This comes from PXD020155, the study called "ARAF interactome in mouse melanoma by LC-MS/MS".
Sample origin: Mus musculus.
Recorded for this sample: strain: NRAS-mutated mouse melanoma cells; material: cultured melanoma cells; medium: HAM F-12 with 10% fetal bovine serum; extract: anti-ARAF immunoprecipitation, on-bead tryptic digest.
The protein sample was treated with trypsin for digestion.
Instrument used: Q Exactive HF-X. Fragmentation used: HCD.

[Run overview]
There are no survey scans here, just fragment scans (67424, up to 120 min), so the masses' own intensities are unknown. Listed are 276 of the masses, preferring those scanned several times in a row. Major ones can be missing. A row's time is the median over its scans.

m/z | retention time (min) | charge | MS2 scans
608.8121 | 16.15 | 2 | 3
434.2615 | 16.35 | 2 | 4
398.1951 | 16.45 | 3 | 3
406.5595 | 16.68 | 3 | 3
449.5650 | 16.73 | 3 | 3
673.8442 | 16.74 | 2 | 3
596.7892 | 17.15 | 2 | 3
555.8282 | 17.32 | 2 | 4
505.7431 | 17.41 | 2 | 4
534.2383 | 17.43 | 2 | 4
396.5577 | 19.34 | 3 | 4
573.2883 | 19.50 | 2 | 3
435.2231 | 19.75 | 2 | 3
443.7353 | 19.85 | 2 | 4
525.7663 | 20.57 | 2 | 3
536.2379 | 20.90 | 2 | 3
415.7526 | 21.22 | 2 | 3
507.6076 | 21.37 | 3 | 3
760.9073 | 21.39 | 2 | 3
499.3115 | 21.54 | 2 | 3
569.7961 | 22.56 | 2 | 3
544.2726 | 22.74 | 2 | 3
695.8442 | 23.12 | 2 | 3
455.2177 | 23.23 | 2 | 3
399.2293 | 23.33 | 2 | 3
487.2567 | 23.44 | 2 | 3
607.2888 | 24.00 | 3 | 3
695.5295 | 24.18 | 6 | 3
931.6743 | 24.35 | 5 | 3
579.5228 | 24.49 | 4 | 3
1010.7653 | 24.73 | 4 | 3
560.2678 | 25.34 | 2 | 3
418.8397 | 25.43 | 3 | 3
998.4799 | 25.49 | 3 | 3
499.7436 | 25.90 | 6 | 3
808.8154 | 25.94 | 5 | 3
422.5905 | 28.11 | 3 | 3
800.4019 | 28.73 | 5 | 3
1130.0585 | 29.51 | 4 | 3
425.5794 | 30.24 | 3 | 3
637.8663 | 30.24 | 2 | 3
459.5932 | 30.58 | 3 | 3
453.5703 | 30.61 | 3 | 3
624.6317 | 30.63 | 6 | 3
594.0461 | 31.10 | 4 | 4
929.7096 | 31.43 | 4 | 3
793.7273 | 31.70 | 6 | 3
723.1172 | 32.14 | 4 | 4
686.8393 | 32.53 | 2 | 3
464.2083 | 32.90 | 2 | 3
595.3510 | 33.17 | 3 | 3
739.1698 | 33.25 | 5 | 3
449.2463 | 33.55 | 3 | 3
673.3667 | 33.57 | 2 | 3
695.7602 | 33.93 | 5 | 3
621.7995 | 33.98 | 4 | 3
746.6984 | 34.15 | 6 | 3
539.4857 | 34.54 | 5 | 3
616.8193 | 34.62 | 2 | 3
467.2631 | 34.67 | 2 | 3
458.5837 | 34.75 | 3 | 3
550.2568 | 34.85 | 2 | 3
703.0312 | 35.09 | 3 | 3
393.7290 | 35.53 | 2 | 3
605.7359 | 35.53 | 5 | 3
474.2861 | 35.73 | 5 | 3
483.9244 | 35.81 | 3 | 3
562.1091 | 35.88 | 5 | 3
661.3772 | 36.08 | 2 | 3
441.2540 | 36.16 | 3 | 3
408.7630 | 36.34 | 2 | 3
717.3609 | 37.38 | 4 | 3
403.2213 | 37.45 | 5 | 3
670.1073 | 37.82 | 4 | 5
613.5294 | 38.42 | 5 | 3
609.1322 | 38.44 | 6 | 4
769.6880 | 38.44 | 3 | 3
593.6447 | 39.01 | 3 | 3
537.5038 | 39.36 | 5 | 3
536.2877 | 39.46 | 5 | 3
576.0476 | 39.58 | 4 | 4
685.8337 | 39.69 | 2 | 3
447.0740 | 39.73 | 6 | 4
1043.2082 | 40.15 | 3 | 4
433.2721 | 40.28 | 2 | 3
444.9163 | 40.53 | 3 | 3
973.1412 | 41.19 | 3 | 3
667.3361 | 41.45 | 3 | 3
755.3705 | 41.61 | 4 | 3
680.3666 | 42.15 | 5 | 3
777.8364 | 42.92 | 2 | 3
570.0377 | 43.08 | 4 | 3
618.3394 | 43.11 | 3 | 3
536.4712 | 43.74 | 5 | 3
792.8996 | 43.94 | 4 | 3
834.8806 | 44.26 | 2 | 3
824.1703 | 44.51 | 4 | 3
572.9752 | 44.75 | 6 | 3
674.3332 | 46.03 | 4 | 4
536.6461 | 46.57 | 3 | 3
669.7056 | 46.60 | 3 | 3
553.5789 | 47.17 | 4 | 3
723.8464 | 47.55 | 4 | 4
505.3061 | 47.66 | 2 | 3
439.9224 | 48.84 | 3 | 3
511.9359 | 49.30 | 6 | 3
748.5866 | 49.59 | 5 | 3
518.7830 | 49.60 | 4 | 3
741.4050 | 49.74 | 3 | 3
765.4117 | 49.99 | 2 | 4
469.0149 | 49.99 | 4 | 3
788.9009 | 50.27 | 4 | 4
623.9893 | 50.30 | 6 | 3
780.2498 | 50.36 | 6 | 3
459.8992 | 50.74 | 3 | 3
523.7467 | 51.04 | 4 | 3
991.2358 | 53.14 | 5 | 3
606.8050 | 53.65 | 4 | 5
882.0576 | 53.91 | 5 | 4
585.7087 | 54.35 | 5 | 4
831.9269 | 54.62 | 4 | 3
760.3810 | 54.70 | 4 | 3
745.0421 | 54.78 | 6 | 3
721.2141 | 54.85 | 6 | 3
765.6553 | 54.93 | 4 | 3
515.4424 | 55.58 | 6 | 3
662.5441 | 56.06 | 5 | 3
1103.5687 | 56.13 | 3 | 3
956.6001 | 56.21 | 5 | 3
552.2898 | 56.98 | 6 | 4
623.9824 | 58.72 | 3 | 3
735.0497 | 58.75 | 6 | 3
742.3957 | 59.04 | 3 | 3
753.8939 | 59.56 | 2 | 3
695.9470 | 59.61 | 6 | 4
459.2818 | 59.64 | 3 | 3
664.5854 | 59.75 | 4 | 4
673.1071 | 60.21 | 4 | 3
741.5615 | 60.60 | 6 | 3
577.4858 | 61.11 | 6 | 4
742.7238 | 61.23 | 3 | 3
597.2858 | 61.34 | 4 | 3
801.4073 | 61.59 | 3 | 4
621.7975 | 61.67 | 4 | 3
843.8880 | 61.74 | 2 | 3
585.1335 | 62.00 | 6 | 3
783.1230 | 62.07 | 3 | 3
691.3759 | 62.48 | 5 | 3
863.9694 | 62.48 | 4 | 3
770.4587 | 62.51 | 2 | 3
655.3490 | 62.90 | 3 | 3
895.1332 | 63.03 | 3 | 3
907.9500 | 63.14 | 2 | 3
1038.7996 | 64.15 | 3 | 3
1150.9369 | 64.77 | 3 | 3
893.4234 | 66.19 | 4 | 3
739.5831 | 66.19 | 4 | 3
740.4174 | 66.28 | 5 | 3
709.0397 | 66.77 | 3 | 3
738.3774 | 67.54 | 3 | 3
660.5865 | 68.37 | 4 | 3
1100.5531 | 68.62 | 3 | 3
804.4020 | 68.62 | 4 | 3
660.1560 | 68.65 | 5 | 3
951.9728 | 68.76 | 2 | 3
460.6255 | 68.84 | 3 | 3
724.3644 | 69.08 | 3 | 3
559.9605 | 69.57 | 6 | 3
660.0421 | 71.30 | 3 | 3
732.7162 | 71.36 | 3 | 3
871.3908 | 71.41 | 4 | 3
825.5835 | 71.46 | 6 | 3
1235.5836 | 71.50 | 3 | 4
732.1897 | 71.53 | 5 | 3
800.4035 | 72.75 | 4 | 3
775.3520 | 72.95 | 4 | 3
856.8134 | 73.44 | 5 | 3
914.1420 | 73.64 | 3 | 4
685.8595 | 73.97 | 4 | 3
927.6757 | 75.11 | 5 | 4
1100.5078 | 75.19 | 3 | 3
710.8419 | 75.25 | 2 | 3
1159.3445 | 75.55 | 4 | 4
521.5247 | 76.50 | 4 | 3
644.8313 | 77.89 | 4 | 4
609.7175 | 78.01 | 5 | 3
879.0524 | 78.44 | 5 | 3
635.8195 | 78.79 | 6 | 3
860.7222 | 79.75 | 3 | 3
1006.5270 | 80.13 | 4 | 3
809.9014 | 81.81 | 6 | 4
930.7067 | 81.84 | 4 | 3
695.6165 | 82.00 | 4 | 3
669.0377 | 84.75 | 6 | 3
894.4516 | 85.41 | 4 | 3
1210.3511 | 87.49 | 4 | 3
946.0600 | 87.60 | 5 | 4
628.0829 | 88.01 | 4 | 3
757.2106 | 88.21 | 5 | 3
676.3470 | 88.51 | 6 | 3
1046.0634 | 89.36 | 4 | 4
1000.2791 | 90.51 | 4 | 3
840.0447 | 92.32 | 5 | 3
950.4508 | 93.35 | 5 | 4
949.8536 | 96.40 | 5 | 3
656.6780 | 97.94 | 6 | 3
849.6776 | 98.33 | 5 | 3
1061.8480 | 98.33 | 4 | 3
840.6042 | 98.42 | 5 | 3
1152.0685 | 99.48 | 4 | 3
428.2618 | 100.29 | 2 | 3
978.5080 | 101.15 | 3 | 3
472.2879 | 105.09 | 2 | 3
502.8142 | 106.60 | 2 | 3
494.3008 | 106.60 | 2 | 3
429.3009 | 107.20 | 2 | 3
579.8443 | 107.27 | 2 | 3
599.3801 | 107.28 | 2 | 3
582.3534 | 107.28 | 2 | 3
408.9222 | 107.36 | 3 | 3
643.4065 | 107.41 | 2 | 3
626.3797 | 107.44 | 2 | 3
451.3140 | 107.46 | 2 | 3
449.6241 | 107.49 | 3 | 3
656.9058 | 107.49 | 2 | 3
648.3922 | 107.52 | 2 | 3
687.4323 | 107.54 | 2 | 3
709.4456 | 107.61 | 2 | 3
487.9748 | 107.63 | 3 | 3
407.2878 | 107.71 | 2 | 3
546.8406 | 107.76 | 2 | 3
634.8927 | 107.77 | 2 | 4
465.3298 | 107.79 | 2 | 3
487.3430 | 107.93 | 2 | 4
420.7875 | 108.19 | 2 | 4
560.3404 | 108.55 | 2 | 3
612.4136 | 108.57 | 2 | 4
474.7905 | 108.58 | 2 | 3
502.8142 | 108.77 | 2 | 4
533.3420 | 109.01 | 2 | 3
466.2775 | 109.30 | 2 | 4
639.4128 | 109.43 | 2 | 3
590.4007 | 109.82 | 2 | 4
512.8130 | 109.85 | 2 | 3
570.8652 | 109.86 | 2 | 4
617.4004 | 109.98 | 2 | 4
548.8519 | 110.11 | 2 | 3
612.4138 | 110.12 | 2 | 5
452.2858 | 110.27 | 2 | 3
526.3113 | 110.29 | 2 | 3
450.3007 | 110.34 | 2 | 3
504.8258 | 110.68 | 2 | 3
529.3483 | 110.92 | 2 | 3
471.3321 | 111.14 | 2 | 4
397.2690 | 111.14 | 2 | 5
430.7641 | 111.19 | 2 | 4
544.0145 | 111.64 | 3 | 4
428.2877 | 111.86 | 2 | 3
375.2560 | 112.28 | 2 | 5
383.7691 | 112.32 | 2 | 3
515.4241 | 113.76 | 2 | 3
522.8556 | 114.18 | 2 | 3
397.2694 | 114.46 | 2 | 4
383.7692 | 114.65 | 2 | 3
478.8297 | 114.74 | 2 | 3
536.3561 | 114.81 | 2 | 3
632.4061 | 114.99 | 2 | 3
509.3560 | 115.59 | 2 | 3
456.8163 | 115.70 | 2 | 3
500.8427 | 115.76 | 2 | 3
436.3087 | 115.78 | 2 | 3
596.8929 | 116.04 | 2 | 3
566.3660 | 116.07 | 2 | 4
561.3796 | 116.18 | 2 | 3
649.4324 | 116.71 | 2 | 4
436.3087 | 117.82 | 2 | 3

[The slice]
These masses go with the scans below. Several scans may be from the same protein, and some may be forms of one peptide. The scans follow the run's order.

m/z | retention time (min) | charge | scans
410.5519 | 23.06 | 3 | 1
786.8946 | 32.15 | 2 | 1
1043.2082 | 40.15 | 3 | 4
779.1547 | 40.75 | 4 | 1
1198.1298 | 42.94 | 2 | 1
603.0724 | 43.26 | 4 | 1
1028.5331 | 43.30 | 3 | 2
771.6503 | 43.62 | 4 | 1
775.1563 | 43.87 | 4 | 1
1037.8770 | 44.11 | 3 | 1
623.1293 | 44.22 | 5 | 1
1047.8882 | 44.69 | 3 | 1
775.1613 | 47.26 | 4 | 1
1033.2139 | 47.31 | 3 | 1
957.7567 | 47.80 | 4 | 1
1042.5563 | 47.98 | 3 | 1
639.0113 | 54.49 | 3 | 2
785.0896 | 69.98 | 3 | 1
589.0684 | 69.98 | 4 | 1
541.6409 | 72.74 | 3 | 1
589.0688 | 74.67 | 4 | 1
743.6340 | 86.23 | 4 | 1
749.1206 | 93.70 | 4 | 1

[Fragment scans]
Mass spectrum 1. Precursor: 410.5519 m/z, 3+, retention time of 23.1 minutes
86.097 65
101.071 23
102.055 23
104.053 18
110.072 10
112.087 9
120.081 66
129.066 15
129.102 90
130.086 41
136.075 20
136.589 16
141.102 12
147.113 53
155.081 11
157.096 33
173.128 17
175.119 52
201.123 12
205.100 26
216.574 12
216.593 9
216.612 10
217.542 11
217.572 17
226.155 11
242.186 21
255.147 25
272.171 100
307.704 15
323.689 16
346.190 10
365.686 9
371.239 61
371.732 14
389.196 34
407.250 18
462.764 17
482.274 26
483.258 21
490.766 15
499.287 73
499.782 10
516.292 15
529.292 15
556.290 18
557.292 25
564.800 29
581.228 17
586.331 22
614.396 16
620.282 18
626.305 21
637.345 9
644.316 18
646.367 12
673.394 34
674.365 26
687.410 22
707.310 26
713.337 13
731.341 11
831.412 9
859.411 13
Peak labels: y1 +R at 175.119 | y2 +P at 272.171 | y2++ at 136.589 | y3 +V at 371.239 | y5 +SQ at 586.331 | y9++ at 499.287 | y10++ +M at 564.800 | b3 +TMR at 389.196 | b5 +PA at 557.292 | b6 +S at 644.316 | b7 +S at 731.341 | b8 +Q at 859.411 | y2-NH3 at 255.147 | y4-NH3 at 482.274 | y9-NH3++ at 490.766 | y10-NH3++ at 556.290 | b6-H2O at 626.305 | b7-H2O at 713.337 | a2 at 205.100 | a5 at 529.292 | a8 at 831.412 | immonium Q at 101.071 | immonium M at 104.053 | immonium R-NH3 at 112.087
Suggested sequence: TMRPASSQVPR
Assignment confidence: 0.99
From: Polyadenylate-binding protein 1 (Pabpc1, P29341)

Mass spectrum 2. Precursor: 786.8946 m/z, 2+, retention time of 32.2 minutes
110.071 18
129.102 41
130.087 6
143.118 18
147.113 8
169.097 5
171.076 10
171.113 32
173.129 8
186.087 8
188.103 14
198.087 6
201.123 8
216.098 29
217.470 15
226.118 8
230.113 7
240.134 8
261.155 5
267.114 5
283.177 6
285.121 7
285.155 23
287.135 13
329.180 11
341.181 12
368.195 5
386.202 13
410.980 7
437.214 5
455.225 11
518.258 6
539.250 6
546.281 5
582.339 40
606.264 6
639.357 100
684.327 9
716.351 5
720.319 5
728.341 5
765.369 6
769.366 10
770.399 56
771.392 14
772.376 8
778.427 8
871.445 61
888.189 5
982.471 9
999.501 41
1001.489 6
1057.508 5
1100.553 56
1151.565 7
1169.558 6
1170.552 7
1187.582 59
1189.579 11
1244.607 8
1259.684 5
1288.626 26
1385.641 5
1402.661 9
Peak labels: y4 at 329.180 | y6 +PR at 582.339 | y7 +G at 639.357 | y8 +M at 770.399 | y9 +T at 871.445 | y10 +Q at 999.501 | y11 +T at 1100.553 | y12 +S at 1187.582 | y13 +T at 1288.626 | y14 +N at 1402.661 | b2 +VA at 171.113 | b3 +N at 285.155 | b4 +T at 386.202 | b12 at 1244.607 | y10-NH3 at 982.471 | y12-H2O at 1169.558 | y12-NH3 at 1170.552 | y14-NH3 at 1385.641 | b4-H2O at 368.195 | b5-H2O at 455.225 | b7-H2O at 684.327 | a2 at 143.118 | internal PA at 169.097 | internal AN at 186.087 | internal NT-CO at 188.103 | internal NT-H2O at 198.087 | internal NT at 216.098 | internal TQ at 230.113 | internal PAA at 240.134 | internal ANT at 287.135
Suggested sequence: VANTSTQTMGPRPAAA
Assignment confidence: 0.99
From: Polyadenylate-binding protein 1 (Pabpc1, P29341)

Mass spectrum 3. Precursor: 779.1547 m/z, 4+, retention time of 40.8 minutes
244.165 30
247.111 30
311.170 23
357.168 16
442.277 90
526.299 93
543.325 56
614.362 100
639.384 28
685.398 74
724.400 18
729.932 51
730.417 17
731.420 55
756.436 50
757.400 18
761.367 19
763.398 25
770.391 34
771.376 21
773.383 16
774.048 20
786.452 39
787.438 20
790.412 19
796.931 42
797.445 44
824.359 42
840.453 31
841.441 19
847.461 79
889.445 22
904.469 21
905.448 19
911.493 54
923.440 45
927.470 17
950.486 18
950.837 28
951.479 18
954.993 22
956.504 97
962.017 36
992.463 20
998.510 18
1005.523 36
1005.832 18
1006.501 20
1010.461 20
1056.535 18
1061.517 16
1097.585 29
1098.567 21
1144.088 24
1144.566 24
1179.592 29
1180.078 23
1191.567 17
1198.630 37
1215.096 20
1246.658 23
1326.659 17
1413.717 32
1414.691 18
Peak labels: y4 at 442.277 | y5 +T at 543.325 | y6 +A at 614.362 | y7 +A at 685.398 | y8 +A at 756.436 | y16++ at 731.420 | y17++ +M at 796.931 | y18++ +T at 847.461 | y19++ +Q at 911.493 | y20++ +T at 962.017 | y21++ +S at 1005.523 | y29+++ at 956.504 | b2 +VM[Oxidation] at 247.111 | b8 at 889.445 | b11 +NTS at 1191.567 | b14++ +TQT at 761.367 | b23++ at 1179.592 | b24++ +A at 1215.096 | y5-NH3 at 526.299 | internal PAAA at 311.170
Suggested sequence: VM[Oxidation]STQRVANTSTQTMGPR[Methyl]PAAAAAAATPAVR
Assignment confidence: 0.35
Could also be: none of these - 0.65
From: Polyadenylate-binding protein 1 (Pabpc1, P29341), if the peptide is right

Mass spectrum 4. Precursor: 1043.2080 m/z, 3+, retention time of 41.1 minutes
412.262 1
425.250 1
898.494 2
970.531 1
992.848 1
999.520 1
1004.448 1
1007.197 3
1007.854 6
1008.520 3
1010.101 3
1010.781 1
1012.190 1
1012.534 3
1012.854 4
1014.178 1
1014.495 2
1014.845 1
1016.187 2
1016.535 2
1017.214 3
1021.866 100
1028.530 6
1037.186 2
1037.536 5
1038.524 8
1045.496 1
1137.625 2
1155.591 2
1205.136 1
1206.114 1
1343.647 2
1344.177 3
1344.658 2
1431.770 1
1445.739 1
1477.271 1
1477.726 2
Peak labels: y10 at 898.494 | y13 +PAA at 1137.625 | y21++ at 1012.534 | y24++ +ANT at 1155.591 | y25++ +V at 1205.136 | b27++ at 1343.647 | b30++ +PAV at 1477.271 | y4-NH3 at 425.250 | prec-CH4SO+++ at 1021.866 | prec-H2O+++ at 1037.186 | prec-NH3+++ at 1037.536
Suggested sequence: VM[Oxidation]STQRVANTSTQTMGPR[Dimethyl]PAAAAAAATPAVR
Assignment confidence: 0.30
Could also be: none of these - 0.70
From: Polyadenylate-binding protein 1 (Pabpc1, P29341), if the peptide is right

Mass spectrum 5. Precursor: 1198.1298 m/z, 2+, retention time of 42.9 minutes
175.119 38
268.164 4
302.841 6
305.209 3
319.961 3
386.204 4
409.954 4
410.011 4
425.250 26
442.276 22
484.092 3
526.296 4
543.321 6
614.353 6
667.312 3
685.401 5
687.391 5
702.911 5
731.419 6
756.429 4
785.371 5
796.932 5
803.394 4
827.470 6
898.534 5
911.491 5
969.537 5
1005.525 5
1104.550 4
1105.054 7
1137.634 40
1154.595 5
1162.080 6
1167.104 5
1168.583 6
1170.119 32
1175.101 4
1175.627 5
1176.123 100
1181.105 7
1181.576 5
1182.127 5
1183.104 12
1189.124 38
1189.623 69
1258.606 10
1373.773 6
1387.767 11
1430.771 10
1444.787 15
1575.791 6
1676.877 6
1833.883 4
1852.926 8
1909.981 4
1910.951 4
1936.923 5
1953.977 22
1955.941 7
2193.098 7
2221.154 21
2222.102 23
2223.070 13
Peak labels: y1 +R at 175.119 | y4 +PAV at 442.276 | y5 +T at 543.321 | y6 +A at 614.353 | y7 +A at 685.401 | y8 +A at 756.429 | y9 +A at 827.470 | y11 +AA at 969.537 | y13 +PA at 1137.634 | y15++ +PR[Methyl] at 702.911 | y16++ +G at 731.419 | y17++ +M at 796.932 | y19++ +QT at 911.491 | y21++ +ST at 1005.525 | b4 at 386.204 | b8 at 803.394 | b12 at 1258.606 | b20 at 1852.926 | b21 +T at 1953.977 | b24 +PAV at 2221.154 | y4-NH3 at 425.250 | y5-NH3 at 526.296 | y15-NH3 at 1387.767 | y16-NH3 at 1444.787 | y18-NH3 at 1676.877 | y23-NH3++ at 1104.550 | b8-H2O at 785.371 | b21-NH3 at 1936.923 | prec-H2O++ at 1189.124 | prec-NH3++ at 1189.623 | internal PAV at 268.164 | y23-NH3++ 13C at 1105.054
Suggested sequence: VANTSTQTMGPR[Methyl]PAAAAAAATPAVR
Assignment confidence: 0.85
Could also be: none of these - 0.15
From: Polyadenylate-binding protein 1 (Pabpc1, P29341)

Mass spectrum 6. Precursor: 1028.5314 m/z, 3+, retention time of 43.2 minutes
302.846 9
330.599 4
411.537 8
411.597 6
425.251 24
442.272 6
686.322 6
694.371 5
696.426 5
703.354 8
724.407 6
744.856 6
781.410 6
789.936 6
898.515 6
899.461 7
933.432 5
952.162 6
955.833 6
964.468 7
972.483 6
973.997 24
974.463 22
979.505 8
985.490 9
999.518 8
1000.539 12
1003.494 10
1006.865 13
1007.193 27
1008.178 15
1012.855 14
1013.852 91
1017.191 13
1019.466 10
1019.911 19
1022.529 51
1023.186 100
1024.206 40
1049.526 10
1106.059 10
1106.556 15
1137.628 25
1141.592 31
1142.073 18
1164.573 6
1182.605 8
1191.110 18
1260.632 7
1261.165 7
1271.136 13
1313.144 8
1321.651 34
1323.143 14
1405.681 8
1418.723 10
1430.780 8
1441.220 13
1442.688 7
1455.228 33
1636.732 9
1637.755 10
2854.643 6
Peak labels: y4 at 442.272 | y10 at 898.515 | y13 +PAA at 1137.628 | y16++ +GPR at 724.407 | y17++ +M at 789.936 | y23++ at 1106.059 | y24++ +A at 1141.592 | y25++ +V at 1191.110 | b6 at 703.354 | b18++ at 973.997 | b23++ at 1164.573 | b26++ +AAA at 1271.136 | b27++ +T at 1321.651 | b29++ +PA at 1405.681 | b30++ +V at 1455.228 | y4-NH3 at 425.251 | y16-NH3 at 1430.780 | y17-NH3++ at 781.410 | y25-NH3++ at 1182.605 | y26-NH3++ at 1260.632 | y29-NH3++ at 1418.723 | b6-NH3 at 686.322 | b14-NH3++ at 744.856 | b20-NH3++ at 1049.526 | b27-NH3++ at 1313.144 | prec-H2O+++ at 1022.529 | y23++ 13C at 1106.556
Suggested sequence: VMSTQRVANTSTQTMGPRPAAAAAAATPAVR
Assignment confidence: 0.90
From: Polyadenylate-binding protein 1 (Pabpc1, P29341)

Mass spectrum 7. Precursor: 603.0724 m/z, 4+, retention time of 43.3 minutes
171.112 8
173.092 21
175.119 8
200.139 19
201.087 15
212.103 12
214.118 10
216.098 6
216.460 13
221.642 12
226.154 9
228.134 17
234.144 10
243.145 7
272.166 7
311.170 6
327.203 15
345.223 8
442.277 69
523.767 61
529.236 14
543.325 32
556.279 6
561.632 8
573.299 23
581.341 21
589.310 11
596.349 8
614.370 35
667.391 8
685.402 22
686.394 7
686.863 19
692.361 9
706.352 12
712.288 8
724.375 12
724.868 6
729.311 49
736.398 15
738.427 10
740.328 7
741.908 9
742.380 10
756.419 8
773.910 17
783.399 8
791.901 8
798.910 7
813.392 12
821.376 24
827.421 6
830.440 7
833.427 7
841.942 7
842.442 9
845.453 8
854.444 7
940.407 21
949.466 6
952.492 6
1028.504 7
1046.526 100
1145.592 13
Peak labels: y1 +R at 175.119 | y3 +AV at 345.223 | y4 +P at 442.277 | y4++ at 221.642 | y5 +T at 543.325 | y5++ at 272.166 | y7 +AA at 685.402 | y16++ at 738.427 | b2 +VA at 171.112 | b16++ at 791.901 | b17++ +A at 827.421 | y6-H2O at 596.349 | y7-H2O at 667.391 | internal AAA at 214.118 | internal PAAA at 311.170
Suggested sequence: VANTSTQTMGPR[Dimethyl]PAAAAAAATPAVR
Assignment confidence: 0.35
Could also be: none of these - 0.65
From: Polyadenylate-binding protein 1 (Pabpc1, P29341), if the peptide is right

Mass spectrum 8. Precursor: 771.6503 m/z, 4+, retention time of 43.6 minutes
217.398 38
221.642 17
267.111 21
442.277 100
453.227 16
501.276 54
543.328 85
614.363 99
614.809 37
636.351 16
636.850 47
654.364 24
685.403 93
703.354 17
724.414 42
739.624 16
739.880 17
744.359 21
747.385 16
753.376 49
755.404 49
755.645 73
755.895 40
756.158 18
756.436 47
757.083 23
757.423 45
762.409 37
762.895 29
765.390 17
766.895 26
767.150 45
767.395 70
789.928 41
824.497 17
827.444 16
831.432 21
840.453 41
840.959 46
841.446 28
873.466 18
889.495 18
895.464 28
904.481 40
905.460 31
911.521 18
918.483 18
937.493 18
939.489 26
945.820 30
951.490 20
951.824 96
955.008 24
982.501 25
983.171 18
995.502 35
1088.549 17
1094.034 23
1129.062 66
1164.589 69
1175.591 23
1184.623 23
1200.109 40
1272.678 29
The same neutral mass as scan 6, in a different charge state and at about the same time. The peaks in common include that scan's b6, b23++, y4, y16++ and y17++.
Peak labels: y4 at 442.277 | y4++ at 221.642 | y5 +T at 543.328 | y6 +A at 614.363 | y7 +A at 685.403 | y8 +A at 756.436 | y16++ at 724.414 | y17++ +M at 789.928 | y18++ +T at 840.453 | y19++ +Q at 904.481 | y20++ +T at 955.008 | y29+++ at 951.824 | y30+++ +M at 995.502 | b6 at 703.354 | b8 +VA at 873.466 | b10 +NT at 1088.549 | b11 +S at 1175.591 | b14++ +TQT at 753.376 | b22++ at 1129.062 | b23++ +A at 1164.589 | b24++ +A at 1200.109 | y19-H2O++ at 895.464 | b14-H2O++ at 744.359 | prec-H2O++++ at 767.150 | prec-NH3++++ at 767.395 | y18++ 13C at 840.959
Suggested sequence: VMSTQRVANTSTQTMGPRPAAAAAAATPAVR
Assignment confidence: 0.99
From: Polyadenylate-binding protein 1 (Pabpc1, P29341)

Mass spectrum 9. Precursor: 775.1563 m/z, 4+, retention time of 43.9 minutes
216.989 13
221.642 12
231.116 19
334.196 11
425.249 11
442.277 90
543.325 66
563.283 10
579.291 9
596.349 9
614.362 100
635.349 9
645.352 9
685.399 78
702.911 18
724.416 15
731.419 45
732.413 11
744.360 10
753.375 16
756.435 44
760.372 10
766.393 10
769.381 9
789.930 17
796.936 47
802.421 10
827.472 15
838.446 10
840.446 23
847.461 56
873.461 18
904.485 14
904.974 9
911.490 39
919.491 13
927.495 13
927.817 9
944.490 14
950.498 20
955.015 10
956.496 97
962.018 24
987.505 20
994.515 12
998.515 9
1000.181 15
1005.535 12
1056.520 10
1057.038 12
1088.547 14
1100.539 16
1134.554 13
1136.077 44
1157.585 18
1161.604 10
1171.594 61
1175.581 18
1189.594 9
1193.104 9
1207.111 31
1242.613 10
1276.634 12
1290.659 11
Compared with scan 6, the neutral mass is about 14.02 Da heavier. Recurring here: that scan's y4. Shifted by that mass, divided by the ion's charge: scan 6's b23++ to 1171.594, y16++ to 731.419, y17++ to 796.936.
Peak labels: y4 at 442.277 | y4++ at 221.642 | y5 +T at 543.325 | y6 +A at 614.362 | y7 +A at 685.399 | y8 +A at 756.435 | y9 +A at 827.472 | y15++ at 702.911 | y16++ +G at 731.419 | y17++ +M at 796.936 | y18++ +T at 847.461 | y19++ +Q at 911.490 | y20++ +T at 962.018 | y21++ +S at 1005.535 | y28+++ at 927.495 | y29+++ +S at 956.496 | y30+++ +M at 1000.181 | b2 +VM at 231.116 | b7 at 802.421 | b8 +A at 873.461 | b9 +N at 987.505 | b10 +T at 1088.547 | b11 +S at 1175.581 | b12 +T at 1276.634 | b14++ +QT at 753.375 | b21++ at 1100.539 | b22++ +A at 1136.077 | b23++ +A at 1171.594 | b24++ +A at 1207.111 | b25++ +A at 1242.613 | y4-NH3 at 425.249 | y6-H2O at 596.349 | y7-H2O++ at 334.196 | y18-H2O++ at 838.446 | b11-H2O at 1157.585 | b11-H2O++ at 579.291 | b14-H2O++ at 744.360 | b20-NH3++ at 1056.520
Suggested sequence: VMSTQRVANTSTQTMGPR[Methyl]PAAAAAAATPAVR
Assignment confidence: 0.80
Could also be: none of these - 0.20
From: Polyadenylate-binding protein 1 (Pabpc1, P29341), if the peptide is right

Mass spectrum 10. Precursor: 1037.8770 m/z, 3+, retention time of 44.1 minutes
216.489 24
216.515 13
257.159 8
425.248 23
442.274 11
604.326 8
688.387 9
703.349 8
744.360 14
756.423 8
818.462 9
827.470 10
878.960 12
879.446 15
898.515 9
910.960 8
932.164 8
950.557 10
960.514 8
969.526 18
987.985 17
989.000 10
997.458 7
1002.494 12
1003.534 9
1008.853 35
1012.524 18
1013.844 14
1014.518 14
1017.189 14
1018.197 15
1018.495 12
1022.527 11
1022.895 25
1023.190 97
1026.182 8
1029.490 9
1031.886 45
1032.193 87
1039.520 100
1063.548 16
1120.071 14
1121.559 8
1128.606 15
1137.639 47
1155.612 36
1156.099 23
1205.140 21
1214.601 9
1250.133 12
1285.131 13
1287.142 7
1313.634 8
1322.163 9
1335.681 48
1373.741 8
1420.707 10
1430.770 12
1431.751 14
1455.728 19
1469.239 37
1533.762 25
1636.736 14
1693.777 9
Peak labels: nothing assigned
Suggested sequence: none found

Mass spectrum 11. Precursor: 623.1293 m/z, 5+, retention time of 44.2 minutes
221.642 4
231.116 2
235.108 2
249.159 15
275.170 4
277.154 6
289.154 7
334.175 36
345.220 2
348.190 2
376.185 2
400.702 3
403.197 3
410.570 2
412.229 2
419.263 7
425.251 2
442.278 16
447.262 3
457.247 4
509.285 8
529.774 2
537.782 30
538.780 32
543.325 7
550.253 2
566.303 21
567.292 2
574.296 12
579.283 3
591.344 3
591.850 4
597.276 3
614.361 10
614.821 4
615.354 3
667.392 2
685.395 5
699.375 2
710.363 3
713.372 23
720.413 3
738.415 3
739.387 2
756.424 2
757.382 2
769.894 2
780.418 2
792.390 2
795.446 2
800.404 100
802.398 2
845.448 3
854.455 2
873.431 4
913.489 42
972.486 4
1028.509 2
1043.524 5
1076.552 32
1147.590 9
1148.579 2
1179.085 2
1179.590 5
Peak labels: y3 +AVR at 345.220 | y4 +P at 442.278 | y4++ at 221.642 | y5 +T at 543.325 | y6 +A at 614.361 | y7 +A at 685.395 | y8 +A at 756.424 | y16++ at 738.415 | y18++ +TM at 854.455 | b2 +VM at 231.116 | y4-NH3 at 425.251 | y7-H2O at 667.392 | y17-NH3++ at 795.446 | y18-H2O++ at 845.448 | b11-H2O++ at 579.283
Suggested sequence: VMSTQRVANTSTQTMGPR[Dimethyl]PAAAAAAATPAVR
Assignment confidence: 0.25
Could also be: VMSTQR[Dimethyl]VANTSTQTMGPRPAAAAAAATPAVR - 0.05; none of these - 0.70
The fragments leave the site open.
From: Polyadenylate-binding protein 1 (Pabpc1, P29341), if the peptide is right

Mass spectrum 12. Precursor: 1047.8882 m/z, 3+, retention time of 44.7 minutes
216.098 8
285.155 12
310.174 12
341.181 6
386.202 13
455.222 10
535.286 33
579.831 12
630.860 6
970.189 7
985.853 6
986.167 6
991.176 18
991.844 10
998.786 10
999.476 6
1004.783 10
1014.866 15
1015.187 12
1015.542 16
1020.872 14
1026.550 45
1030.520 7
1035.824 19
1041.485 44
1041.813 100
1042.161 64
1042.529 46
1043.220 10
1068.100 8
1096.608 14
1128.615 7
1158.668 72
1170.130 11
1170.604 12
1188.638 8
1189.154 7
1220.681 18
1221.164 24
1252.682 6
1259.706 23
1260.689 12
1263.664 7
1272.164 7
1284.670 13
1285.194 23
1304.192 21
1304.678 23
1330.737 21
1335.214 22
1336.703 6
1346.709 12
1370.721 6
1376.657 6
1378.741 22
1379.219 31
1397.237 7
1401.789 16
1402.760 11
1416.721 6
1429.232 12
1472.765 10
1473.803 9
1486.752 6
Peak labels: y2 +YK at 310.174 | y4 +PQ at 535.286 | y10 at 1158.668 | y10++ at 579.831 | y11 +T at 1259.706 | y12 +A at 1330.737 | y13 +A at 1401.789 | y21++ at 1068.100 | y22++ +G at 1096.608 | y23++ +M[Oxidation] at 1170.130 | y24++ +T at 1220.681 | y25++ +Q at 1284.670 | y26++ +T at 1335.214 | y27++ +S at 1378.741 | y28++ +T at 1429.232 | y29+++ +N at 991.176 | y30+++ +A at 1014.866 | b3 +VAN at 285.155 | b4 +T at 386.202 | b27++ at 1304.192 | b29++ +PQ at 1416.721 | y25-CH4SO++ at 1252.682 | b5-H2O at 455.222 | prec-CH4SO+++ at 1026.550 | internal AATP at 341.181
Suggested sequence: VANTSTQTM[Oxidation]GPR[Dimethyl]PAAAAAAATPAVRTVPQYK
Assignment confidence: 0.35
Could also be: none of these - 0.65
From: Polyadenylate-binding protein 1 (Pabpc1, P29341), if the peptide is right

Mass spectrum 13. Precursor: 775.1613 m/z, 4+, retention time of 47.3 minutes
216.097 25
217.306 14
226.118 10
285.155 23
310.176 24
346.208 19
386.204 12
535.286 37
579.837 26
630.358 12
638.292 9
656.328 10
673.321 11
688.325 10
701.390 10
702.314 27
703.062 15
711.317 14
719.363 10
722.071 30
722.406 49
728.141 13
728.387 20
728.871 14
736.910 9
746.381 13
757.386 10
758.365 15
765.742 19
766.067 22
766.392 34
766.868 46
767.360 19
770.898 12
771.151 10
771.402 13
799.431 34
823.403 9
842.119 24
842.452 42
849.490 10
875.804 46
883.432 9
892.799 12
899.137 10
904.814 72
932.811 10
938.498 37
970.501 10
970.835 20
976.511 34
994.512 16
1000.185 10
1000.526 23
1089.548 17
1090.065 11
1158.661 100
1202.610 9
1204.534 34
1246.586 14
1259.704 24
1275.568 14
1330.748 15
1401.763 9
Peak labels: y2 +YK at 310.176 | y4 +PQ at 535.286 | y10 at 1158.661 | y10++ at 579.837 | y11 +T at 1259.704 | y11++ at 630.358 | y12 +A at 1330.748 | y13 +A at 1401.763 | y13++ at 701.390 | y14++ +A at 736.910 | y21+++ at 703.062 | y22+++ +G at 722.071 | y23+++ +M at 765.742 | y24+++ +T at 799.431 | y25+++ +Q at 842.119 | y26+++ +T at 875.804 | y27+++ +S at 904.814 | y28+++ +T at 938.498 | y29+++ +N at 976.511 | y30+++ +A at 1000.185 | b3 +VAN at 285.155 | b4 +T at 386.204 | prec-NH3++++ at 770.898 | internal NT at 216.097 | internal PQ at 226.118 | y22+++ 13C at 722.406 | prec-NH3++++ 13C at 771.151 | prec-NH3++++ 13C2 at 771.402 | y25+++ 13C at 842.452 | y30+++ 13C at 1000.526
Suggested sequence: VANTSTQTMGPRPAAAAAAATPAVRTVPQYK
Assignment confidence: 0.99
From: Polyadenylate-binding protein 1 (Pabpc1, P29341)

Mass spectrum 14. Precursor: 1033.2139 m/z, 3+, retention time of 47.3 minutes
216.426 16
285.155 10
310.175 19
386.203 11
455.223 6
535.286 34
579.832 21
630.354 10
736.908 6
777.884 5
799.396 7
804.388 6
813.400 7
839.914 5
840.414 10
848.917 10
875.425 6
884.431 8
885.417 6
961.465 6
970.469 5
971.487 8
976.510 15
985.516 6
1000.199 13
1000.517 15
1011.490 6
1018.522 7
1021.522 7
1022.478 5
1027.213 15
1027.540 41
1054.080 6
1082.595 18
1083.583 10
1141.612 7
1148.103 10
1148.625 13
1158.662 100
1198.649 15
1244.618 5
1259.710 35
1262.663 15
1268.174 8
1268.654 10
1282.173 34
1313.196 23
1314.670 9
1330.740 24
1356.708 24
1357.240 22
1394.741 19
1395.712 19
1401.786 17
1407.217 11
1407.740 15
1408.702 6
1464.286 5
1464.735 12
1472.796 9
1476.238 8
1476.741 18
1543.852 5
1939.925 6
Same neutral mass as scan 13, in a different charge state and at about the same time. Shared peaks include that scan's y10, y10++, y11, y11++, y12, y13, y14++ and y29+++.
Peak labels: y2 +YK at 310.175 | y4 +PQ at 535.286 | y10 at 1158.662 | y10++ at 579.832 | y11 +T at 1259.710 | y11++ at 630.354 | y12 +A at 1330.740 | y13 +A at 1401.786 | y14 +A at 1472.796 | y14++ at 736.908 | y15 +A at 1543.852 | y21++ at 1054.080 | y22++ +G at 1082.595 | y23++ +M at 1148.103 | y24++ +T at 1198.649 | y25++ +Q at 1262.663 | y26++ +T at 1313.196 | y27++ +S at 1356.708 | y28++ +T at 1407.217 | y29++ +N at 1464.286 | y29+++ at 976.510 | b3 +VAN at 285.155 | b4 +T at 386.203 | b12 at 1244.618 | b16++ at 777.884 | b17++ +A at 813.400 | b18++ +A at 848.917 | b19++ +A at 884.431 | b21 +AT at 1939.925 | b21++ at 970.469 | b27++ at 1282.173 | b29++ +PQ at 1394.741 | b30++ +Y at 1476.238 | y10-NH3 at 1141.612 | b5-H2O at 455.223 | b17-H2O++ at 804.388 | b18-H2O++ at 839.914 | b18-NH3++ at 840.414 | b19-H2O++ at 875.425 | b21-H2O++ at 961.465 | prec-H2O+++ at 1027.213 | prec-NH3+++ at 1027.540 | b30++ 13C at 1476.741
Suggested sequence: VANTSTQTMGPRPAAAAAAATPAVRTVPQYK
Assignment confidence: 0.99
From: Polyadenylate-binding protein 1 (Pabpc1, P29341)

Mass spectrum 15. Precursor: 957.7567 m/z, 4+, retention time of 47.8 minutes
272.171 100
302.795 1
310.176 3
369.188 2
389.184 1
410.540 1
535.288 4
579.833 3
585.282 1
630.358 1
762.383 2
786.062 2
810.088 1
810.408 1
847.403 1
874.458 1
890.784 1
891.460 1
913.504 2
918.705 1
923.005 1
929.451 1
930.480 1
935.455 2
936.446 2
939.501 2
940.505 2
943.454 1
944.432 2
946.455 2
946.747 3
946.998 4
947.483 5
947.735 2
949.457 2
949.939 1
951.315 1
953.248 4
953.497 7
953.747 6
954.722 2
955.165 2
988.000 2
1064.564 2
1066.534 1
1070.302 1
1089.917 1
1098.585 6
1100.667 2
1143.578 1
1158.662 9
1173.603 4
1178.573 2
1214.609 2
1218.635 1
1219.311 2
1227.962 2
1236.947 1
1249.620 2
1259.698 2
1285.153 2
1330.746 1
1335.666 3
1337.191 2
Peak labels: y2 +YK at 310.176 | y4 +PQ at 535.288 | y10 at 1158.662 | y10++ at 579.833 | y11 +T at 1259.698 | y11++ at 630.358 | y12 +A at 1330.746 | b16++ at 847.403 | b18++ +PR[Dimethyl] at 988.000 | b22+++ at 762.383 | b23+++ +A at 786.062 | b25++ +AA at 1249.620 | b26++ +A at 1285.153 | b27++ +T at 1335.666 | b27+++ at 890.784 | b33+++ at 1098.585 | b35+++ +PQ at 1173.603 | b36+++ +Y at 1227.962 | prec-H2O++++ at 953.248 | prec-NH3++++ at 953.497 | internal PQY at 389.184 | prec-NH3++++ 13C at 953.747
Suggested sequence: VMSTQRVANTSTQTMGPR[Dimethyl]PAAAAAAATPAVRTVPQYK
Assignment confidence: 0.20
Could also be: VMSTQR[Dimethyl]VANTSTQTMGPRPAAAAAAATPAVRTVPQYK - 0.10; none of these - 0.70
The fragments leave the site open.
From: Polyadenylate-binding protein 1 (Pabpc1, P29341), if the peptide is right

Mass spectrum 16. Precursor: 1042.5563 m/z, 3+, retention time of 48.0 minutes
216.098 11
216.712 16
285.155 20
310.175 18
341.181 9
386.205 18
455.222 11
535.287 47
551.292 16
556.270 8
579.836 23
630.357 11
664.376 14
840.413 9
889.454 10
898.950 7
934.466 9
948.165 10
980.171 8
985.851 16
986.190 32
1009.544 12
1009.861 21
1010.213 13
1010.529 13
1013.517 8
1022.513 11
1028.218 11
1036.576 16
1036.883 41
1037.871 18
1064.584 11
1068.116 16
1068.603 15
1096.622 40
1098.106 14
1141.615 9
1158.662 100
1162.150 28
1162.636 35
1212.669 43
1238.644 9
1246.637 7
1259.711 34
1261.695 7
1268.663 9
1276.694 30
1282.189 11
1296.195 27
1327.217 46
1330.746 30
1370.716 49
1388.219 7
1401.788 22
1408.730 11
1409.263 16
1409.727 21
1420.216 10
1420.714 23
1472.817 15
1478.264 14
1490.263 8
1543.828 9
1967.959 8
Against scan 14, this peptide measures about 28.03 Da heavier. The peaks in common include scan 14's y4, y10, y10++, y11, y11++, y12, y13 and y14. Shifted by that mass, divided by the ion's charge: scan 14's b21 to 1967.959, b27++ to 1296.195, b29++ to 1408.730, b30++ to 1490.263, y21++ to 1068.116.
Peak labels: y2 +YK at 310.175 | y4 +PQ at 535.287 | y10 at 1158.662 | y10++ at 579.836 | y11 +T at 1259.711 | y11++ at 630.357 | y12 +A at 1330.746 | y13 +A at 1401.788 | y14 +A at 1472.817 | y21++ at 1068.116 | y22++ +G at 1096.622 | y23++ +M at 1162.150 | y24++ +T at 1212.669 | y25++ +Q at 1276.694 | y26++ +T at 1327.217 | y27++ +S at 1370.716 | y29++ +NT at 1478.264 | y29+++ at 985.851 | b3 +VAN at 285.155 | b4 +T at 386.205 | b21 at 1967.959 | b26++ at 1246.637 | b27++ +V at 1296.195 | b29++ +PQ at 1408.730 | b30++ +Y at 1490.263 | y10-NH3 at 1141.615 | b5-H2O at 455.222 | b6-H2O at 556.270 | b19-H2O++ at 889.454 | prec-NH3+++ at 1036.883 | internal NT at 216.098 | internal AATP at 341.181 | y29+++ 13C at 986.190
Suggested sequence: VANTSTQTMGPR[Dimethyl]PAAAAAAATPAVRTVPQYK
Assignment confidence: 0.80
Could also be: none of these - 0.20
From: Polyadenylate-binding protein 1 (Pabpc1, P29341), if the peptide is right

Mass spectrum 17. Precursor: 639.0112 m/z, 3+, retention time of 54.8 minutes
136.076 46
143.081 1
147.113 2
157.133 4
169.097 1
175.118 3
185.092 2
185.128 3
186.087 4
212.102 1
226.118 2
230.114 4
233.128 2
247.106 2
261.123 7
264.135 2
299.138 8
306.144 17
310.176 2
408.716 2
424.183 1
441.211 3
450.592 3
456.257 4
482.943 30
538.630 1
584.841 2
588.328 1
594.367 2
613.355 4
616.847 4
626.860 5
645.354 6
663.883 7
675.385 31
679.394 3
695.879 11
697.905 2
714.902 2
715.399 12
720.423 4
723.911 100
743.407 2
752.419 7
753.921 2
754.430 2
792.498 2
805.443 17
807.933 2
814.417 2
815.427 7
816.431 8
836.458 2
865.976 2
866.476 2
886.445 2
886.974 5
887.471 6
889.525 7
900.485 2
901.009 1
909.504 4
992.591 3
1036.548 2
Peak labels: y1 +R at 175.118 | y4 +PSP at 456.257 | y11++ at 626.860 | y12++ +P at 675.385 | y13++ +P at 723.911 | y14++ +Y at 805.443 | y15++ +Y at 886.974 | b2 +AA at 143.081 | b3 +Y at 306.144 | y13-H2O++ at 714.902 | y13-NH3++ at 715.399 | internal IA-CO at 157.133 | internal PS at 185.092 | internal IA at 185.128 | internal YP-CO at 233.128 | internal YP at 261.123 | internal YYP at 424.183 | immonium Y at 136.076 | y15++ 13C at 887.471
Suggested sequence: AAYYPPSQIAQLRPSPR
Assignment confidence: 0.90
From: Polyadenylate-binding protein 1 (Pabpc1, P29341)

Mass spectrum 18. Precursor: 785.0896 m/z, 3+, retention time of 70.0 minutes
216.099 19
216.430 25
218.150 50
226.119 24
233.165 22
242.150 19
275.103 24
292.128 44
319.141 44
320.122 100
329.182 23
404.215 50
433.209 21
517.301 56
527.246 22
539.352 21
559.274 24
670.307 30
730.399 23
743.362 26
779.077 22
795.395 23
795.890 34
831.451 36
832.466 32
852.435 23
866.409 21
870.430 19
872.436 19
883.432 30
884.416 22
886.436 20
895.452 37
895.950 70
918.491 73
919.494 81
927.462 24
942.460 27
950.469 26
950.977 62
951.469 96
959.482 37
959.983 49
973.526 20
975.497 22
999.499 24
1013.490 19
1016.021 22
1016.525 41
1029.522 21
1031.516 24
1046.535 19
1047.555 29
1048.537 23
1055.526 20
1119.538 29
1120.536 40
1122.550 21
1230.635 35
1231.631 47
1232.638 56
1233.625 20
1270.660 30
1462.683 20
Peak labels: y9 at 927.462 | y10 +Q at 1055.526 | b8 at 975.497 | b18-NH3++ at 1031.516 | prec-H2O+++ at 779.077
Suggested sequence: QMLGERLFPLIQAM[Oxidation]HPSLAGK
Assignment confidence: 0.60
Could also be: none of these - 0.40
From: Polyadenylate-binding protein 1 (Pabpc1, P29341), if the peptide is right

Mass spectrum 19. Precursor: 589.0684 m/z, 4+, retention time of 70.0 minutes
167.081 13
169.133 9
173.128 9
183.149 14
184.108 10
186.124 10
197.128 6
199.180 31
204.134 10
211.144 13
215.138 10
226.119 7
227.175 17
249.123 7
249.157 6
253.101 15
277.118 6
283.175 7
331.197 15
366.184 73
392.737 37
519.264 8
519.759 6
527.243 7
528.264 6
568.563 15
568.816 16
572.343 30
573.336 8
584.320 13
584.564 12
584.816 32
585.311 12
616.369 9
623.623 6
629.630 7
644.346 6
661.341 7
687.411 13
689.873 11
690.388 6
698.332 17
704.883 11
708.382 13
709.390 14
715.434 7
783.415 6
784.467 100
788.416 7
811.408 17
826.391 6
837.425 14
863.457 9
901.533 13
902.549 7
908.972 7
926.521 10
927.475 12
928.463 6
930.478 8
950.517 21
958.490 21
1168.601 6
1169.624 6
Peak labels: y2 +GK at 204.134 | y6 at 572.343 | y7 +H at 709.390 | y9 +AM[Oxidation] at 927.475 | y10++ +Q at 528.264 | y11 +I at 1168.601 | y11++ at 584.816 | y13++ +PL at 689.873 | y2-H2O at 186.124 | y10-H2O++ at 519.264 | y10-NH3++ at 519.759 | b6-NH3 at 698.332 | b7-NH3 at 811.408 | b8-NH3 at 958.490 | b10-H2O++ at 584.320 | b12-H2O++ at 704.883 | prec-H2O++++ at 584.564
Suggested sequence: QMLGERLFPLIQAM[Oxidation]HPSLAGK
Assignment confidence: 0.90
From: Polyadenylate-binding protein 1 (Pabpc1, P29341)

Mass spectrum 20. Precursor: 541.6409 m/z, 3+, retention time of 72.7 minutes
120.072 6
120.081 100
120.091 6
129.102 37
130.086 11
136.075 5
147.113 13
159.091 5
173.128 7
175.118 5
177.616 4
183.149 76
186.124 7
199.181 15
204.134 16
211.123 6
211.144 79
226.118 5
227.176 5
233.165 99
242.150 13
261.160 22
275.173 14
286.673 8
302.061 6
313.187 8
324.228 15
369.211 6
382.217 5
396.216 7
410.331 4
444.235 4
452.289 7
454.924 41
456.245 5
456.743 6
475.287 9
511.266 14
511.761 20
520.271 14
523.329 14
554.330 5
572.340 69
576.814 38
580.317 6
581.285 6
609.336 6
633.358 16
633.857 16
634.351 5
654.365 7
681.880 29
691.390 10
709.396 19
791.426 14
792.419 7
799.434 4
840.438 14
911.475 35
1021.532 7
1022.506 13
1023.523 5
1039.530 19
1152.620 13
Against scan 19, this peptide measures about 730.34 Da lighter. Shared peaks include that scan's y2, y6 and y7.
Peak labels: y1 +K at 147.113 | y2 +G at 204.134 | y3 +A at 275.173 | y5 +SL at 475.287 | y6 +P at 572.340 | y6++ at 286.673 | y7 +H at 709.396 | y8 +M at 840.438 | y9 +A at 911.475 | y9++ at 456.245 | y10 +Q at 1039.530 | y10++ at 520.271 | y11 +I at 1152.620 | y11++ at 576.814 | y12++ +L at 633.358 | y13++ +P at 681.880 | y13+++ at 454.924 | b2 +LF at 261.160 | y1-H2O at 129.102 | y1-NH3 at 130.086 | y2-H2O at 186.124 | y6-H2O at 554.330 | y7-H2O at 691.390 | y10-H2O at 1021.532 | y10-NH3 at 1022.506 | y10-H2O++ at 511.266 | y10-NH3++ at 511.761 | a2 at 233.165 | internal PL-CO at 183.149 | internal LI-CO at 199.181 | internal PL at 211.144 | internal LI at 227.176 | internal IQ at 242.150 | internal IQA at 313.187 | internal PLI at 324.228 | internal PSLA at 369.211 | internal PLIQ at 452.289 | internal PLIQAM at 654.365 | immonium F at 120.081 | y9++ 13C at 456.743 | y12++ 13C at 633.857
Suggested sequence: LFPLIQAMHPSLAGK
Assignment confidence: 0.99
From: Polyadenylate-binding protein 1 (Pabpc1, P29341)

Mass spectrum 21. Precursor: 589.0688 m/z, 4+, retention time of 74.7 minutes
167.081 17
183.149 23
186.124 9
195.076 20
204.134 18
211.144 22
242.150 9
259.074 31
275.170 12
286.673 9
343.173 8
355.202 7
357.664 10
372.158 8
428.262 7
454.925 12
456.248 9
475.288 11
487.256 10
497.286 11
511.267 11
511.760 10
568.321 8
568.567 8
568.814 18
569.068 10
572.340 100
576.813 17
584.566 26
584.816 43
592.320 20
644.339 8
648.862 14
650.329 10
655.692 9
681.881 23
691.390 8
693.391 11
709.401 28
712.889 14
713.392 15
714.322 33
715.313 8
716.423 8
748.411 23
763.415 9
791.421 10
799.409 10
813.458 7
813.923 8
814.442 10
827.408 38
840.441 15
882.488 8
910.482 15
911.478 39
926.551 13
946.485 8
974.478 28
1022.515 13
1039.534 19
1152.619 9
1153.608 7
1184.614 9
The same precursor as scan 19, but 5 min later. A modification may sit on another residue here, which would move the fragments between the two sites. The peaks in common include scan 19's y2, y6 and y7.
Peak labels: y2 +GK at 204.134 | y3 +A at 275.170 | y5 +SL at 475.288 | y6 +P at 572.340 | y6++ at 286.673 | y7 +H at 709.401 | y7++ at 355.202 | y8 +M at 840.441 | y9 +A at 911.478 | y9++ at 456.248 | y10 +Q at 1039.534 | y11 +I at 1152.619 | y11++ at 576.813 | y13++ +PL at 681.881 | y13+++ at 454.925 | y18+++ at 655.692 | y19+++ +L at 693.391 | y2-H2O at 186.124 | y7-H2O at 691.390 | y10-NH3 at 1022.515 | y10-H2O++ at 511.267 | y10-NH3++ at 511.760 | b2-NH3 at 259.074 | b3-NH3 at 372.158 | b6-NH3 at 714.322 | b6-NH3++ at 357.664 | b7-NH3 at 827.408 | b8-NH3 at 974.478 | b8-H2O++ at 487.256 | b10-NH3 at 1184.614 | b10-H2O++ at 592.320 | b11-H2O++ at 648.862 | b12-H2O++ at 712.889 | b13-H2O++ at 748.411 | b14-H2O++ at 813.923 | prec-H2O++++ at 584.566 | prec-NH3++++ at 584.816 | internal PL-CO at 183.149 | internal PL at 211.144 | internal IQ at 242.150 | internal GER at 343.173 | b12-H2O++ 13C at 713.392
Suggested sequence: QM[Oxidation]LGERLFPLIQAMHPSLAGK
Assignment confidence: 0.99
From: Polyadenylate-binding protein 1 (Pabpc1, P29341)

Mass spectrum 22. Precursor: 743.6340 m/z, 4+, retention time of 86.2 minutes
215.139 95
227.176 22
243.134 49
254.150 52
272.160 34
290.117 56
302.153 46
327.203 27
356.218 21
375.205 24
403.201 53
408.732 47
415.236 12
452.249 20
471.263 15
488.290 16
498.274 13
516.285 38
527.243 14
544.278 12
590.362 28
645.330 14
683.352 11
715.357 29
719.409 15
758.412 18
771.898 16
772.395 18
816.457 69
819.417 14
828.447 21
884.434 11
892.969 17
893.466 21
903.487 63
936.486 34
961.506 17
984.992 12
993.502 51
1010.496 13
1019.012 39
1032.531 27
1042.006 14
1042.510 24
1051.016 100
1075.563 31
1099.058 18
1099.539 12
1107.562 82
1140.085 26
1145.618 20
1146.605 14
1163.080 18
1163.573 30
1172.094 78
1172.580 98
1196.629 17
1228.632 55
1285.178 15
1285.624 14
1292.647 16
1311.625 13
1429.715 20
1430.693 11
Peak labels: y5 at 590.362 | y6 +E at 719.409 | y7 +P at 816.457 | y7++ at 408.732 | y8 +S at 903.487 | y8++ at 452.249 | y9 +E at 1032.531 | y10 +L at 1145.618 | y11 +M[Oxidation] at 1292.647 | y12++ +H at 715.357 | y13++ +L at 771.898 | y14++ +L at 828.447 | y15++ +E at 892.969 | y16++ +S at 936.486 | y17++ +N at 993.502 | y18++ +D at 1051.016 | y19++ +I at 1107.562 | y20++ +E at 1172.094 | y21++ +L at 1228.632 | y21+++ at 819.417 | y22++ +L at 1285.178 | b2 +IT at 215.139 | b3 +G at 272.160 | b4 +M at 403.201 | b5 +L at 516.285 | b7 +LE at 758.412 | b13 at 1429.715 | y17-NH3++ at 984.992 | y18-CH4SO++ at 1019.012 | y18-H2O++ at 1042.006 | y18-NH3++ at 1042.510 | y19-CH4SO++ at 1075.563 | y19-NH3++ at 1099.058 | y20-CH4SO++ at 1140.085 | y20-H2O++ at 1163.080 | y20-NH3++ at 1163.573 | y21-CH4SO++ at 1196.629 | b3-H2O at 254.150 | b5-H2O at 498.274 | b17-H2O++ at 961.506 | a4 at 375.205 | a5 at 488.290 | internal LL at 227.176 | internal LE at 243.134 | internal TGM at 290.117 | internal GML at 302.153 | internal LLE at 356.218 | internal GMLL at 415.236 | y13++ 13C at 772.395 | y15++ 13C at 893.466
Suggested sequence: ITGMLLEIDNSELLHM[Oxidation]LESPESLRSK
Assignment confidence: 0.99
From: Polyadenylate-binding protein 1 (Pabpc1, P29341)

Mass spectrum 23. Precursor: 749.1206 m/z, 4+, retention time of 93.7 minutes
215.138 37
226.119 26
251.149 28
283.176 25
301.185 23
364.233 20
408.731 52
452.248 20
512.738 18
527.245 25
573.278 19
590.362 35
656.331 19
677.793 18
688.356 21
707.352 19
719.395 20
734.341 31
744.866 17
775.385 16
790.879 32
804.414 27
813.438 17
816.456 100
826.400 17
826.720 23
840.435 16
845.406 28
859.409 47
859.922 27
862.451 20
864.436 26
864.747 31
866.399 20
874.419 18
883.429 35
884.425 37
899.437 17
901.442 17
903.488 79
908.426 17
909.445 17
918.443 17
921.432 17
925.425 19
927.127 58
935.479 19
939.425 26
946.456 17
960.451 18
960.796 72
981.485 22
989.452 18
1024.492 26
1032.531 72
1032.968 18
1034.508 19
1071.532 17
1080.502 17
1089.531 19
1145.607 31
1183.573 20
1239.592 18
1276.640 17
Peak labels: y5 at 590.362 | y6 +E at 719.395 | y7 +P at 816.456 | y7++ at 408.731 | y8 +S at 903.488 | y8++ at 452.248 | y9 +E at 1032.531 | y10 +L at 1145.607 | y11 +M at 1276.640 | y12++ +H at 707.352 | y21++ at 1239.592 | y21+++ at 826.720 | y22+++ +L at 864.436 | y24+++ +GM at 927.127 | y25+++ +T at 960.796 | b2 +IT at 215.138 | b15++ at 859.409 | b17++ +ML at 981.485 | b19-H2O++ at 1080.502 | prec-NH3++++ at 744.866 | internal LH at 251.149 | internal LLH at 364.233
Suggested sequence: ITGMLLEIDNSELLHMLESPESLRSK with a calcium ion in place of two protons (+37.947 Da) (unlocalised)
Assignment confidence: 0.40
Could also be: none of these - 0.60
From: Polyadenylate-binding protein 1 (Pabpc1, P29341), if the peptide is right

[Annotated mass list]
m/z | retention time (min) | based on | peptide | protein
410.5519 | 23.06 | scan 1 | TMRPASSQVPR | Pabpc1
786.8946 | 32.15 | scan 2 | VANTSTQTMGPRPAAA | Pabpc1
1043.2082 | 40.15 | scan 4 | VM[Oxidation]STQRVANTSTQTMGPR[Dimethyl]PAAAAAAATPAVR (only a guess) | Pabpc1, if the peptide is right
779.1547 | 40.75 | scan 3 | VM[Oxidation]STQRVANTSTQTMGPR[Methyl]PAAAAAAATPAVR (only a guess) | Pabpc1, if the peptide is right
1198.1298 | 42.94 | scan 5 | VANTSTQTMGPR[Methyl]PAAAAAAATPAVR | Pabpc1
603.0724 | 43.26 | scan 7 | VANTSTQTMGPR[Dimethyl]PAAAAAAATPAVR (only a guess) | Pabpc1, if the peptide is right
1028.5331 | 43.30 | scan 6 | VMSTQRVANTSTQTMGPRPAAAAAAATPAVR | Pabpc1
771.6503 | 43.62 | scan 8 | VMSTQRVANTSTQTMGPRPAAAAAAATPAVR | Pabpc1
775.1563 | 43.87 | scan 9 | VMSTQRVANTSTQTMGPR[Methyl]PAAAAAAATPAVR (uncertain) | Pabpc1, if the peptide is right
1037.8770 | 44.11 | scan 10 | unlabelled | -
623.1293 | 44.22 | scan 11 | VMSTQRVANTSTQTMGPR[Dimethyl]PAAAAAAATPAVR (only a guess) | Pabpc1, if the peptide is right
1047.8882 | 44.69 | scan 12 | VANTSTQTM[Oxidation]GPR[Dimethyl]PAAAAAAATPAVRTVPQYK (only a guess) | Pabpc1, if the peptide is right
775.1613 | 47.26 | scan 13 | VANTSTQTMGPRPAAAAAAATPAVRTVPQYK | Pabpc1
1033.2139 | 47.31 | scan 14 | VANTSTQTMGPRPAAAAAAATPAVRTVPQYK | Pabpc1
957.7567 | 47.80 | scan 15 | VMSTQRVANTSTQTMGPR[Dimethyl]PAAAAAAATPAVRTVPQYK (only a guess) | Pabpc1, if the peptide is right
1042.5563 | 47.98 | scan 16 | VANTSTQTMGPR[Dimethyl]PAAAAAAATPAVRTVPQYK (uncertain) | Pabpc1, if the peptide is right
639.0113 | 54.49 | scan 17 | AAYYPPSQIAQLRPSPR | Pabpc1
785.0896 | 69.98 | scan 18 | QMLGERLFPLIQAM[Oxidation]HPSLAGK (uncertain) | Pabpc1, if the peptide is right
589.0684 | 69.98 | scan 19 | QMLGERLFPLIQAM[Oxidation]HPSLAGK | Pabpc1
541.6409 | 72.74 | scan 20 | LFPLIQAMHPSLAGK | Pabpc1
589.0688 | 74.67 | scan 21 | QM[Oxidation]LGERLFPLIQAMHPSLAGK | Pabpc1
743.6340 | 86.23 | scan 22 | ITGMLLEIDNSELLHM[Oxidation]LESPESLRSK | Pabpc1
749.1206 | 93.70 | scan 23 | ITGMLLEIDNSELLHMLESPESLRSK with a calcium ion in place of two protons (+37.947 Da) (unlocalised) (only a guess) | Pabpc1, if the peptide is right

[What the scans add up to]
- Scans 1, 2, 5, 6, 8, 13, 14, 17, 19, 20, 21 and 22: 9 peptides of Polyadenylate-binding protein 1 (Pabpc1, P29341). These scans cover residues 420-436, 465-512 and 560-606 of its 636 residues. Scans 3, 4, 7, 9, 11, 12, 15, 16, 18 and 23 may belong here too.